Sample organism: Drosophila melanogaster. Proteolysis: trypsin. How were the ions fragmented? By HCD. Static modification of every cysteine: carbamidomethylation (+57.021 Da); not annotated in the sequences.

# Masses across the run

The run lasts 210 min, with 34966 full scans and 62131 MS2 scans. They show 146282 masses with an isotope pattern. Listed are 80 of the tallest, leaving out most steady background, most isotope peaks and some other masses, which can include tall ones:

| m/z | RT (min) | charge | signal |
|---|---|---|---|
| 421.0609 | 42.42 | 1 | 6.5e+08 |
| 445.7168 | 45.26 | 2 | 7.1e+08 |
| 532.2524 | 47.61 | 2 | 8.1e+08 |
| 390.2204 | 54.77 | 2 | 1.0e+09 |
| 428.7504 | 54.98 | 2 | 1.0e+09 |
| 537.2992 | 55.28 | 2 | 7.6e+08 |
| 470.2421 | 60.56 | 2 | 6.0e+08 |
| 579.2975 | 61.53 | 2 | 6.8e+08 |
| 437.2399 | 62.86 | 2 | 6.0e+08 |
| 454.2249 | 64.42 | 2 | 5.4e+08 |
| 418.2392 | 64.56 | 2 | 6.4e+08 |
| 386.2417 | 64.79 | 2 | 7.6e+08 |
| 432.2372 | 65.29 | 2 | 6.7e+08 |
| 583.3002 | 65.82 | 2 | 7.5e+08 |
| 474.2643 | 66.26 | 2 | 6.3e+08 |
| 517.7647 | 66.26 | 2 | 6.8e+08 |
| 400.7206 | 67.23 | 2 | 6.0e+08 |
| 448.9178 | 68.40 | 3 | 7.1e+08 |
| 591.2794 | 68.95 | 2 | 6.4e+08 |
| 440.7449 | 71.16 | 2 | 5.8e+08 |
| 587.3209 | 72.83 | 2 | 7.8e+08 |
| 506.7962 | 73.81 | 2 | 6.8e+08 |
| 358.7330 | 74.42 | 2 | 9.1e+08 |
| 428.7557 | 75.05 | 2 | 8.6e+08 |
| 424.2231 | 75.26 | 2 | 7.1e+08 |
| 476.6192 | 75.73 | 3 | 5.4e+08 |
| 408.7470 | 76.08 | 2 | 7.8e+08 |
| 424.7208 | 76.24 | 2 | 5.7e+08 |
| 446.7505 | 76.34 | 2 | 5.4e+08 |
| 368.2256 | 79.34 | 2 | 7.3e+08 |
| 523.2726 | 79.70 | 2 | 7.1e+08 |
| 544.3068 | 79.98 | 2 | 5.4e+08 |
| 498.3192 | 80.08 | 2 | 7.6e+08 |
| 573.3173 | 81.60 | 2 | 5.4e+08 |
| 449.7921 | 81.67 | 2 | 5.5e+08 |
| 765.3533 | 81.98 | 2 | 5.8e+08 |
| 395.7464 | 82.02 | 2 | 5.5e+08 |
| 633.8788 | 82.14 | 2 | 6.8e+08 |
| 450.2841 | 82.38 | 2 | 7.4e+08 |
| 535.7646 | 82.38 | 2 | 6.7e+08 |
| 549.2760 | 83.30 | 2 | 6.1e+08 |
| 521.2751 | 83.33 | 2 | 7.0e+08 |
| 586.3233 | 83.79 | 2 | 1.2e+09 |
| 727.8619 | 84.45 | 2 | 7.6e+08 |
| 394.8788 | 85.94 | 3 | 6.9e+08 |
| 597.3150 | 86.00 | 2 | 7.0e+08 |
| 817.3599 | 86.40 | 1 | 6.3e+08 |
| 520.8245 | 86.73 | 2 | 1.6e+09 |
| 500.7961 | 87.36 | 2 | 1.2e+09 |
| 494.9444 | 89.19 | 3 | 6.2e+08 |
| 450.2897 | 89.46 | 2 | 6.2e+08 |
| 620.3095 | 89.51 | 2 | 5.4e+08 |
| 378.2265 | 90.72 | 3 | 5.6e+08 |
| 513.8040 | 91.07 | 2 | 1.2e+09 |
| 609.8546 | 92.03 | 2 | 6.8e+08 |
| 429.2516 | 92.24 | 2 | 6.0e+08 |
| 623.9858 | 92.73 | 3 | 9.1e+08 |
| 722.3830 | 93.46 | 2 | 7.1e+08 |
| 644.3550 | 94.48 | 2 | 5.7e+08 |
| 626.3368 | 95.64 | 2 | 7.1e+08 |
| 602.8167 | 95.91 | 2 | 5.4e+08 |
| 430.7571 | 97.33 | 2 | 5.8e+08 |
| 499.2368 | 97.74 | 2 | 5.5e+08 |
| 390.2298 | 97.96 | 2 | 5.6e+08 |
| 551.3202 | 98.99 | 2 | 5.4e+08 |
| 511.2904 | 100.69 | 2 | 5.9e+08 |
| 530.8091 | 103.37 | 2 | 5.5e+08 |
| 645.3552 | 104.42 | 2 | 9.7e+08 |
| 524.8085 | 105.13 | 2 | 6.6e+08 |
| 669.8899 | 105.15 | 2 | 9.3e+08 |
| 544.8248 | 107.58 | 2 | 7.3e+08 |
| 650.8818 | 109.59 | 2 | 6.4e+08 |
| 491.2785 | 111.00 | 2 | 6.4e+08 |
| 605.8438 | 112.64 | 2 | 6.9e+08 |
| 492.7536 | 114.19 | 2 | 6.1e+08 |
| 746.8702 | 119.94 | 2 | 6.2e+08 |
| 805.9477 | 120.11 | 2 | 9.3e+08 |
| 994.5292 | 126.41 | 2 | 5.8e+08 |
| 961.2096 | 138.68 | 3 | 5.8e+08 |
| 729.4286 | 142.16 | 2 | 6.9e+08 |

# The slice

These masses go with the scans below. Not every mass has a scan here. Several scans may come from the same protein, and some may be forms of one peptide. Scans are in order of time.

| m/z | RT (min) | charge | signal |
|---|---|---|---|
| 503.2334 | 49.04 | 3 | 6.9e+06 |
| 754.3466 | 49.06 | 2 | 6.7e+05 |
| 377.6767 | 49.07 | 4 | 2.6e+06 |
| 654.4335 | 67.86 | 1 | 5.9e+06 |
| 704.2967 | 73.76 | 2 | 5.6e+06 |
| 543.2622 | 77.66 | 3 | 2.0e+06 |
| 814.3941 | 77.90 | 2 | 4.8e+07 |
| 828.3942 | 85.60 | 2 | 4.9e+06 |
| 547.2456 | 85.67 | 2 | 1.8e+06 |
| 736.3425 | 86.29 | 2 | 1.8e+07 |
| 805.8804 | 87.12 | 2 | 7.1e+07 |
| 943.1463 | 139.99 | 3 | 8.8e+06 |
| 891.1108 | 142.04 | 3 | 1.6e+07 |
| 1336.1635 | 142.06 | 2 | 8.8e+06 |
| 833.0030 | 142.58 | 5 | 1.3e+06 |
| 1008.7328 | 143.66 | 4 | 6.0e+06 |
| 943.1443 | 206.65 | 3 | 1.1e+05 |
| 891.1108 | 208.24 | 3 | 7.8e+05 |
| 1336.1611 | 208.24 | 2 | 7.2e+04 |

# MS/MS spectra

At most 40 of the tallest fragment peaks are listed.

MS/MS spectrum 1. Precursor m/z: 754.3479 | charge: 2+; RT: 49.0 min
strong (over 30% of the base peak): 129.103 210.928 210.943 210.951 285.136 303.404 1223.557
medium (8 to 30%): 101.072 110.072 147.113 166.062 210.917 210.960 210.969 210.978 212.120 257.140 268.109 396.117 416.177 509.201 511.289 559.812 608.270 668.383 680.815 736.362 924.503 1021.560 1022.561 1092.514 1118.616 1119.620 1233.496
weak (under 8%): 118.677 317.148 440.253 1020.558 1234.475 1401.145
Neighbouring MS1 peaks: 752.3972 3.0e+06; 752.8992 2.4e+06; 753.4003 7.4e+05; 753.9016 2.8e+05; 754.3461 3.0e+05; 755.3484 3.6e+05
Plausible peptides: {"FHMGNCAENTAKK": "90%"}
Interpreted peaks: 110.072 is Imm-H; 129.103 is y1-H2O; 147.113 is y1; 257.140 is a2; 285.136 is b2; 416.177 is b3; 680.815 is y12^2; 1092.514 is y10; 1223.557 is y11

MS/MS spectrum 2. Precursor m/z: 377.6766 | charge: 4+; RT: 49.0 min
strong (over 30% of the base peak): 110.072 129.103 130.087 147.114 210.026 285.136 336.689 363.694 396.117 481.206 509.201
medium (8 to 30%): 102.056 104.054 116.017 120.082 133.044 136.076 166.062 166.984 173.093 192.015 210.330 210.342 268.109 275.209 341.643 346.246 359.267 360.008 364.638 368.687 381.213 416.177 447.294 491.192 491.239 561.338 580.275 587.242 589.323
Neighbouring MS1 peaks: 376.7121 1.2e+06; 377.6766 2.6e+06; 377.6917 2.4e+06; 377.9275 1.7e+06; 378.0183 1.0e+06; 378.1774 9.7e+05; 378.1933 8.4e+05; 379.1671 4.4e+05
Same neutral mass as scan 1, at another charge and at about the same time. Shared peaks include scan 1's b2, b3 and y1.
Plausible peptides: {"FHMGNCAENTAKK": "99%"}
Interpreted peaks: 102.056 is Imm-E; 104.054 is Imm-M; 110.072 is Imm-H; 120.082 is Imm-F; 129.103 is y1-H2O; 130.087 is y1-NH3; 133.044 is Imm-C(cam); 147.114 is y1; 275.209 is y2; 285.136 is b2; 336.689 is y6-H2O^2; 346.246 is y3; 381.213 is y7^2; 416.177 is b3; 447.294 is y4; 561.338 is y5; 587.242 is b5

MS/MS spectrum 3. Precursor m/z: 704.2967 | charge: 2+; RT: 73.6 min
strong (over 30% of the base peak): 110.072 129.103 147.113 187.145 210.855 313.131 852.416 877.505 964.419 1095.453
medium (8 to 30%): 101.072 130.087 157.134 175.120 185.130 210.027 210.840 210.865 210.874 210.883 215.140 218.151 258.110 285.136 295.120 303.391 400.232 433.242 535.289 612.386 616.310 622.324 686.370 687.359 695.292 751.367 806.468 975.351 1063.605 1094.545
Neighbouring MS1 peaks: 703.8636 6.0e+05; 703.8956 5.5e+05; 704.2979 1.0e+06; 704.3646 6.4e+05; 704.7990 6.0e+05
Plausible peptides: {"(+27.99)-FHMGNCAENTAK": "35%", "something else": "65%"}
Interpreted peaks: 110.072 is Imm-H; 129.103 is y1-H2O; 130.087 is y1-NH3; 147.113 is y1; 218.151 is y2; 285.136 is a2; 295.120 is b2-H2O; 313.131 is b2; 433.242 is y4; 695.292 is precursor-H2O^2; 964.419 is y9; 975.351 is b8; 1095.453 is y10

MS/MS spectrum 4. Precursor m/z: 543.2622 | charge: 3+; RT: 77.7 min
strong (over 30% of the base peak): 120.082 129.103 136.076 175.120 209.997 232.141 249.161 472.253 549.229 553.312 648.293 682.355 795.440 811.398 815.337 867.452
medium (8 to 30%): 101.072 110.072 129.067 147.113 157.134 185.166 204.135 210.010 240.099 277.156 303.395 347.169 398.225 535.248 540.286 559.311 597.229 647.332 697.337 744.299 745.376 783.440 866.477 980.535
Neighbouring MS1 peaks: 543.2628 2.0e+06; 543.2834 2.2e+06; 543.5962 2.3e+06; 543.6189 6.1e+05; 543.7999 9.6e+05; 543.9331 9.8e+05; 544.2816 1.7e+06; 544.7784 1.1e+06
Plausible peptides: {"QQQDDFAIESYKR": "90%"}
Interpreted peaks: 101.072 is a1; 120.082 is Imm-F; 136.076 is Imm-Y; 175.120 is y1; 240.099 is b2-NH3; 277.156 is y4^2; 398.225 is y6^2; 553.312 is y4; 597.229 is b5-H2O; 682.355 is y5; 744.299 is b6-H2O; 795.440 is y6; 815.337 is b7-H2O; 866.477 is y7

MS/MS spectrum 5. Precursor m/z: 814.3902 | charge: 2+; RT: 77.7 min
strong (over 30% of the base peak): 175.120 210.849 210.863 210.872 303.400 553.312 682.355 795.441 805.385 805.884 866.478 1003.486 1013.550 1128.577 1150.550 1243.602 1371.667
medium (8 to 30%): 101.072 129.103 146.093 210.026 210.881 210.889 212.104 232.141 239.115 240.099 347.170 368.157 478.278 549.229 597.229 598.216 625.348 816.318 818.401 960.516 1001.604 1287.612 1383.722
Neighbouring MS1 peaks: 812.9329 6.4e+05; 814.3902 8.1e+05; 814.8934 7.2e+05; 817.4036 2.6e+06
The same neutral mass as scan 4, at another charge and at about the same time. The peaks in common include that scan's y1, y4, y5, y6 and y7.
Plausible peptides: {"QQQDDFAIESYKR": "99%"}
Interpreted peaks: 101.072 is a1; 175.120 is y1; 239.115 is b2-H2O; 240.099 is b2-NH3; 368.157 is b3-NH3; 553.312 is y4; 597.229 is b5-H2O; 598.216 is b5-NH3; 682.355 is y5; 795.441 is y6; 805.385 is precursor-H2O^2; 805.884 is precursor-NH3^2; 816.318 is b7-NH3; 866.478 is y7; 1013.550 is y8; 1128.577 is y9; 1243.602 is y10; 1371.667 is y11

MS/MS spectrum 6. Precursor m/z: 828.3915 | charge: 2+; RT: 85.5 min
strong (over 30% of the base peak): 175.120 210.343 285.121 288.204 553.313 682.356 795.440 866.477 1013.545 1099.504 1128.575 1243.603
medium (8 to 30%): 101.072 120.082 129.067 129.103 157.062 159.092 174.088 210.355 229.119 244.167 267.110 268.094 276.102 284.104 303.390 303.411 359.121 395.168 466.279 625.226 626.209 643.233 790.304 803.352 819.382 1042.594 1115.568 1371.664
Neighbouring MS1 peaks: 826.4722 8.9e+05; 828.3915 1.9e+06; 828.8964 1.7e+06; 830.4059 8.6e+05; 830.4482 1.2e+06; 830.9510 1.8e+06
Against scan 5, the neutral mass is about 28.00 Da heavier. Shared peaks include scan 5's y4, y5, y6, y7, y8, y9, y10 and y11.
Plausible peptides: {"(+27.99)-QQQDDFAIESYKR": "50%", "something else": "50%"}
Interpreted peaks: 101.072 is Imm-Q; 120.082 is Imm-F; 129.067 is a1; 157.062 is b1; 175.120 is y1; 267.110 is b2-H2O; 268.094 is b2-NH3; 285.121 is b2; 359.121 is internal QDD; 395.168 is b3-H2O; 466.279 is y3; 553.313 is y4; 625.226 is b5-H2O; 626.209 is b5-NH3; 643.233 is b5; 682.356 is y5; 790.304 is b6; 795.440 is y6; 819.382 is precursor-H2O^2; 866.477 is y7; 1013.545 is y8; 1128.575 is y9; 1243.603 is y10; 1371.664 is y11

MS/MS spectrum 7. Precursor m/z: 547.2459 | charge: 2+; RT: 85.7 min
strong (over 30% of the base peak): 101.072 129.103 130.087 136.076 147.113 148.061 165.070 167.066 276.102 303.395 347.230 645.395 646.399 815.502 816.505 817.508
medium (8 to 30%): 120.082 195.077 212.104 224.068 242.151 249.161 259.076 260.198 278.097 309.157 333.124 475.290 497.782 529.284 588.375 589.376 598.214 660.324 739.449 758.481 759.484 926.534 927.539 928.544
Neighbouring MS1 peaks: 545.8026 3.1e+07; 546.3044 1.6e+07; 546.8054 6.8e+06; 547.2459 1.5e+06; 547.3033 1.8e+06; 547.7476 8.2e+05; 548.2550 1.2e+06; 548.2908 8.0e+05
Plausible peptides: {"QQQDDFAIE": "25%", "something else": "75%"}
Interpreted peaks: 101.072 is a1; 120.082 is Imm-F; 148.061 is y1; 598.214 is b5-NH3

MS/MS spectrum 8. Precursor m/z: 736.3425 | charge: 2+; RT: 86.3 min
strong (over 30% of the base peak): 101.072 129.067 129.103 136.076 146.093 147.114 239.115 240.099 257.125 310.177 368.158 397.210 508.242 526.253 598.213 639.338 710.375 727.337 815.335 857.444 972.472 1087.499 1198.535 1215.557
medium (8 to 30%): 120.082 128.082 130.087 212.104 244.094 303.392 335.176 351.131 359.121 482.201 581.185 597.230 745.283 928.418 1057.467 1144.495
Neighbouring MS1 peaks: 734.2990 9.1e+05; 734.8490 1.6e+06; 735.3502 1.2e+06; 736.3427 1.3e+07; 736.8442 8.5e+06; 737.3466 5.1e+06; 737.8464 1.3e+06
Relative to scan 4, the neutral mass is about 156.09 Da lighter. Shifted by that mass: scan 4's y4 to 397.210 (y3 here), y5 to 526.253 (y4 here), y6 to 639.338 (y5 here), y7 to 710.375 (y6 here).
Plausible peptides: {"QQQDDFAIESYK": "99%"}
Interpreted peaks: 101.072 is a1; 120.082 is Imm-F; 129.103 is y1-H2O; 130.087 is y1-NH3; 136.076 is Imm-Y; 147.114 is y1; 239.115 is b2-H2O; 240.099 is b2-NH3; 244.094 is internal QD; 257.125 is b2; 310.177 is y2; 359.121 is internal QDD; 368.158 is b3-NH3; 397.210 is y3; 482.201 is b4-H2O; 508.242 is y4-H2O; 526.253 is y4; 597.230 is b5-H2O; 598.213 is b5-NH3; 639.338 is y5; 710.375 is y6; 727.337 is precursor-H2O^2; 745.283 is b6-NH3; 815.335 is b7-H2O; 857.444 is y7; 928.418 is b8-H2O; 972.472 is y8; 1057.467 is b9-H2O; 1087.499 is y9; 1144.495 is b10-H2O; 1198.535 is y10-NH3; 1215.557 is y10

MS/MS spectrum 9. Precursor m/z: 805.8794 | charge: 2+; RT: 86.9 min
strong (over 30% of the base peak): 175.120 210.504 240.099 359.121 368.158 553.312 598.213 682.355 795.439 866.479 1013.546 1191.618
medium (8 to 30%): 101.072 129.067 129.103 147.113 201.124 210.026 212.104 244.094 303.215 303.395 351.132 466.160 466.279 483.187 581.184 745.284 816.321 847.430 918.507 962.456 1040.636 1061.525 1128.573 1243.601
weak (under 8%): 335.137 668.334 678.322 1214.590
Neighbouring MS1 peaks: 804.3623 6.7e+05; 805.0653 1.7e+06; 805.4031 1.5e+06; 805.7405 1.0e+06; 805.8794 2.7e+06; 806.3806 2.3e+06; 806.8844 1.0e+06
Against scan 4, the neutral mass is about 17.02 Da lighter. The peaks in common include scan 4's y1, y4, y5, y6 and y7.
Plausible peptides: {"(-17.03)-QQQDDFAIESYKR": "99%"}
Interpreted peaks: 101.072 is Imm-Q; 175.120 is y1; 212.104 is a2; 240.099 is b2; 244.094 is internal QD; 303.215 is y2; 351.132 is b3-NH3; 359.121 is internal QDD; 368.158 is b3; 466.160 is b4-NH3; 466.279 is y3; 483.187 is b4; 553.312 is y4; 581.184 is b5-NH3; 598.213 is b5; 682.355 is y5; 745.284 is b6; 795.439 is y6; 816.321 is b7; 866.479 is y7; 1013.546 is y8; 1128.573 is y9; 1243.601 is y10

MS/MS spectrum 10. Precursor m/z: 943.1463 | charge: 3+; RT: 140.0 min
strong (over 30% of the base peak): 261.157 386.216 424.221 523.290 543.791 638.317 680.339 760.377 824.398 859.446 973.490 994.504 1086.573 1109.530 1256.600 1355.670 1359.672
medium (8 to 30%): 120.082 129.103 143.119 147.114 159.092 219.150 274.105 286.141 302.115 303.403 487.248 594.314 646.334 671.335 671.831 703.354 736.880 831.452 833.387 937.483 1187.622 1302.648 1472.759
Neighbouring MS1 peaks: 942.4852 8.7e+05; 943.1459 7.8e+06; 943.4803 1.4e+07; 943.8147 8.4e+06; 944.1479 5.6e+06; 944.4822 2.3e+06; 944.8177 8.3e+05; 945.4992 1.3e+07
Plausible peptides: {"RGATPYGGVNLTDGIVFDGLWDVYNK": "99%"}
Interpreted peaks: 120.082 is Imm-F; 129.103 is y1-H2O; 147.114 is y1; 159.092 is Imm-W; 261.157 is y2; 274.105 is internal TDG; 286.141 is internal DGI; 302.115 is internal WD; 386.216 is b4; 424.221 is y3; 487.248 is b10^2; 523.290 is y4; 543.791 is b11^2; 594.314 is b12^2; 638.317 is y5; 646.334 is b6; 671.335 is b14-H2O^2; 671.831 is b14-NH3^2; 680.339 is b14^2; 703.354 is b7; 736.880 is b15^2; 760.377 is b8; 824.398 is y6; 831.452 is a9; 859.446 is b9; 937.483 is y7; 973.490 is b10; 994.504 is y8; 1086.573 is b11; 1109.530 is y9; 1187.622 is b12; 1256.600 is y10; 1302.648 is b13; 1355.670 is y11; 1359.672 is b14; 1472.759 is b15

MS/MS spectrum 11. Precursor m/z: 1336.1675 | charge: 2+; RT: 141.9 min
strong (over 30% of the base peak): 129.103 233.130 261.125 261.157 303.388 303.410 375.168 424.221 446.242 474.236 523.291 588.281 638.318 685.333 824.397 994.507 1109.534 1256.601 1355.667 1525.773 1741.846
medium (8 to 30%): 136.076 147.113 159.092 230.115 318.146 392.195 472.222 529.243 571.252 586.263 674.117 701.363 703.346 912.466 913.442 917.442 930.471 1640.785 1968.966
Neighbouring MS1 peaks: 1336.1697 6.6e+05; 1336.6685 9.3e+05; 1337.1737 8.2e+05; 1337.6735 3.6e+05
Compared with scan 10, the neutral mass is about 156.10 Da lighter. Recurring here: that scan's y3, y4, y5, y6, y8, y9, y10 and y11. Shifted by that mass: scan 10's b4 to 230.115 (b3 here), b9 to 703.346 (b8 here), b11 to 930.471 (b10 here).
Plausible peptides: {"GATPYGGVNLTDGIVFDGLWDVYNK": "99%"}
Interpreted peaks: 129.103 is y1-H2O; 136.076 is Imm-Y; 147.113 is y1; 159.092 is Imm-W; 230.115 is b3; 233.130 is internal PY-CO; 261.125 is internal PY; 261.157 is y2; 318.146 is internal PYG; 375.168 is internal PYGG; 424.221 is y3; 472.222 is b5-H2O; 474.236 is internal PYGGV; 523.291 is y4; 529.243 is b6-H2O; 586.263 is b7-H2O; 588.281 is internal PYGGVN; 638.318 is y5; 685.333 is b8-H2O; 703.346 is b8; 824.397 is y6; 912.466 is b10-H2O; 913.442 is b10-NH3; 930.471 is b10; 994.507 is y8; 1109.534 is y9; 1256.601 is y10; 1355.667 is y11; 1525.773 is y13; 1741.846 is y15; 1968.966 is y17

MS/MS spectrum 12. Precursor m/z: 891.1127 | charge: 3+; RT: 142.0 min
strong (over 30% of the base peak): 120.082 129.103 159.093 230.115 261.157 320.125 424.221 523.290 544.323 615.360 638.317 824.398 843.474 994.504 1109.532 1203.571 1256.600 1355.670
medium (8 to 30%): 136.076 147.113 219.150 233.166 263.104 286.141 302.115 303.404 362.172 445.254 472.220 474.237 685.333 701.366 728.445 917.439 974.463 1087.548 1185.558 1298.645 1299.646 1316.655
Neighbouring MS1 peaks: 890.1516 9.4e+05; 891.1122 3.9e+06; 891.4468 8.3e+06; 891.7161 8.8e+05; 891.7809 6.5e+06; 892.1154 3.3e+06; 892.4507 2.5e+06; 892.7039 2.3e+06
The same neutral mass as scan 11, in a different charge state and at about the same time. Recurring here: that scan's y3, y4, y5, y6, y8, y9, y10 and y11.
Plausible peptides: {"GATPYGGVNLTDGIVFDGLWDVYNK": "99%"}
Interpreted peaks: 120.082 is Imm-F; 129.103 is y1-H2O; 136.076 is Imm-Y; 147.113 is y1; 159.093 is Imm-W; 230.115 is b3; 261.157 is y2; 263.104 is internal FD; 286.141 is internal DGI; 302.115 is internal WD; 320.125 is internal FDG; 362.172 is internal TPY; 424.221 is y3; 472.220 is b5-H2O; 474.237 is internal PYGGV; 523.290 is y4; 638.317 is y5; 685.333 is b8-H2O; 824.398 is y6; 994.504 is y8; 1109.532 is y9; 1185.558 is b13-H2O; 1203.571 is b13; 1256.600 is y10; 1298.645 is b14-H2O; 1299.646 is b14-H2O isotope; 1316.655 is b14; 1355.670 is y11

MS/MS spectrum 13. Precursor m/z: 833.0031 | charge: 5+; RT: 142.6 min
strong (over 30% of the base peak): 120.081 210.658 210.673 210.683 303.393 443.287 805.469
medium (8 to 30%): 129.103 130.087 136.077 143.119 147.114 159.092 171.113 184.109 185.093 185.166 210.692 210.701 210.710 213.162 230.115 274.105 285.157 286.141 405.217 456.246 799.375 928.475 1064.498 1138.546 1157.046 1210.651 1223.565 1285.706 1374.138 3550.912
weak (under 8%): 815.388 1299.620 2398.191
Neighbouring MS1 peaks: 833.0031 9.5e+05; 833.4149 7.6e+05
Plausible peptides: {"GATPYGGVNLTDGIVFDGLWDVYNKFHMGNCAENTAKK isolated at M+1": "55%", "something else": "45%"}
Interpreted peaks: 120.081 is Imm-F; 129.103 is y1-H2O; 130.087 is y1-NH3; 136.077 is Imm-Y; 147.114 is y1; 159.092 is Imm-W; 230.115 is b3; 799.375 is b9-H2O; 1157.046 is y19^2; 1223.565 is y11; 1299.620 is y22^2

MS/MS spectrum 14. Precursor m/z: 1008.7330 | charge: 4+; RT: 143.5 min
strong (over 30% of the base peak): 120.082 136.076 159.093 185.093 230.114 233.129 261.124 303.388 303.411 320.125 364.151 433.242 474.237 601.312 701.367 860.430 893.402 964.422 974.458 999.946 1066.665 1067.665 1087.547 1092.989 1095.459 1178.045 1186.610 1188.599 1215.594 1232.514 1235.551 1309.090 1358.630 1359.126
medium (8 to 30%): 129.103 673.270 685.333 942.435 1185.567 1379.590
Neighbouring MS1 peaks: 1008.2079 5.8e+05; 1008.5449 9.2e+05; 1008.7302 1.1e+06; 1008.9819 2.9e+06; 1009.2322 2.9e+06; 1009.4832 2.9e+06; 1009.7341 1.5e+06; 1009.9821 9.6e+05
Plausible peptides: {"GATPYGGVNLTDGIVFDGLWDVYNKFHMGNCAENTAK": "90%"}
Interpreted peaks: 120.082 is Imm-F; 129.103 is y1-H2O; 136.076 is Imm-Y; 159.093 is Imm-W; 230.114 is b3; 233.129 is internal PY-CO; 261.124 is internal PY; 320.125 is internal FDG; 433.242 is y4; 474.237 is internal PYGGV; 685.333 is b8-H2O; 942.435 is y16^2; 964.422 is y9; 999.946 is y17^2; 1092.989 is y18^2; 1095.459 is y10; 1178.045 is y20^2; 1185.567 is b13-H2O; 1232.514 is y11; 1235.551 is y21^2; 1309.090 is y22^2; 1358.630 is y23^2; 1359.126 is y23^2 isotope; 1379.590 is y12

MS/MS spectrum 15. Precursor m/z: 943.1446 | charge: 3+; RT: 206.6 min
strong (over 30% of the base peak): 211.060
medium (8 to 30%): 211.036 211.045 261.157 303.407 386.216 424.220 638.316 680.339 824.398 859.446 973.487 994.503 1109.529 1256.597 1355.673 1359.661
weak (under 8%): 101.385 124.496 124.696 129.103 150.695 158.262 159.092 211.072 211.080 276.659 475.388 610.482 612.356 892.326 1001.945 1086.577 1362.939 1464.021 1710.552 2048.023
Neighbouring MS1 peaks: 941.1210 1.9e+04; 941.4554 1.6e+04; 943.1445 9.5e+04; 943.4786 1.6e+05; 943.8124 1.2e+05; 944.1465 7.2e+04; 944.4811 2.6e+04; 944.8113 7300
Same precursor as scan 10, but 67 min later. Shared peaks include scan 10's y2, y3, y5, y6, y8, y9, y10 and y11.
Plausible peptides: {"RGATPYGGVNLTDGIVFDGLWDVYNK": "99%"}
Interpreted peaks: 129.103 is y1-H2O; 159.092 is Imm-W; 261.157 is y2; 386.216 is b4; 424.220 is y3; 638.316 is y5; 680.339 is b14^2; 824.398 is y6; 859.446 is b9; 973.487 is b10; 994.503 is y8; 1086.577 is b11; 1109.529 is y9; 1256.597 is y10; 1355.673 is y11; 1359.661 is b14

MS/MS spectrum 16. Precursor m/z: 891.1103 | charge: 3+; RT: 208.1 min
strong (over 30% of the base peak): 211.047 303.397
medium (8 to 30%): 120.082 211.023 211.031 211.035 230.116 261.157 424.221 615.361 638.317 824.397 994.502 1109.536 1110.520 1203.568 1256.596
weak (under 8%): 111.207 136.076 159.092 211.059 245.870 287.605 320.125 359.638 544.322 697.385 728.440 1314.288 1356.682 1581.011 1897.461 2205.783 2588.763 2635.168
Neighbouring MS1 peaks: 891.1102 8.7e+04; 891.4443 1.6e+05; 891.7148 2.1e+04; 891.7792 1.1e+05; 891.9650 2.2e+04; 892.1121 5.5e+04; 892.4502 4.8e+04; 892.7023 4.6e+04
The same precursor as scan 12, but 66 min later. Recurring here: scan 12's b13, y2, y3, y5, y6, y8, y9 and y10.
Plausible peptides: {"GATPYGGVNLTDGIVFDGLWDVYNK": "90%"}
Interpreted peaks: 120.082 is Imm-F; 136.076 is Imm-Y; 159.092 is Imm-W; 230.116 is b3; 261.157 is y2; 320.125 is internal FDG; 424.221 is y3; 638.317 is y5; 824.397 is y6; 994.502 is y8; 1109.536 is y9; 1203.568 is b13; 1256.596 is y10

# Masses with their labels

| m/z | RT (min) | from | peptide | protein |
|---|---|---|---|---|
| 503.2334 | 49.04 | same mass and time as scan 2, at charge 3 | FHMGNCAENTAKK | Acat1 |
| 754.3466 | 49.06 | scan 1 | FHMGNCAENTAKK | Acat1 |
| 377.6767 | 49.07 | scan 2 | FHMGNCAENTAKK | Acat1 |
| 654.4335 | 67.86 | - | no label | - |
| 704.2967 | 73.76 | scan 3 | (+27.99)-FHMGNCAENTAK (only a guess) | Acat1, if the peptide is right |
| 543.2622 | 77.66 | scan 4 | QQQDDFAIESYKR | Acat1 |
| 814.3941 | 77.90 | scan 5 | QQQDDFAIESYKR | Acat1 |
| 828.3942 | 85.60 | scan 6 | (+27.99)-QQQDDFAIESYKR (uncertain) | Acat1, if the peptide is right |
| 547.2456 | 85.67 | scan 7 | QQQDDFAIE (only a guess) | Acat1, if the peptide is right |
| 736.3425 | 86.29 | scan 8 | QQQDDFAIESYK | Acat1 |
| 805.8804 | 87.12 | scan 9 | (-17.03)-QQQDDFAIESYKR | Acat1 |
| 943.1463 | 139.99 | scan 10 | RGATPYGGVNLTDGIVFDGLWDVYNK | Acat1 |
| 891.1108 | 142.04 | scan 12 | GATPYGGVNLTDGIVFDGLWDVYNK | Acat1 |
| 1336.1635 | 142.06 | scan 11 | GATPYGGVNLTDGIVFDGLWDVYNK | Acat1 |
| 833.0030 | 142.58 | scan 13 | GATPYGGVNLTDGIVFDGLWDVYNKFHMGNCAENTAKK isolated at M+1 (uncertain) | Acat1, if the peptide is right |
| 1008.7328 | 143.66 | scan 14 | GATPYGGVNLTDGIVFDGLWDVYNKFHMGNCAENTAK | Acat1 |
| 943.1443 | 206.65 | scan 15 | RGATPYGGVNLTDGIVFDGLWDVYNK | Acat1 |
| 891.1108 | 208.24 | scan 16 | GATPYGGVNLTDGIVFDGLWDVYNK | Acat1 |
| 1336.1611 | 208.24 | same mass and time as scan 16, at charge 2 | GATPYGGVNLTDGIVFDGLWDVYNK | Acat1 |

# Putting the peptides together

- Scans 1, 2, 4, 5, 8, 9, 10, 11, 12, 14, 15 and 16: 6 peptides of Acetyl-CoA acetyltransferase 1, isoform A (Acat1, Q9W3N9). These scans cover residues 148-186 and 192-204 of its 410 residues. Scans 3, 6, 7 and 13 may belong here too.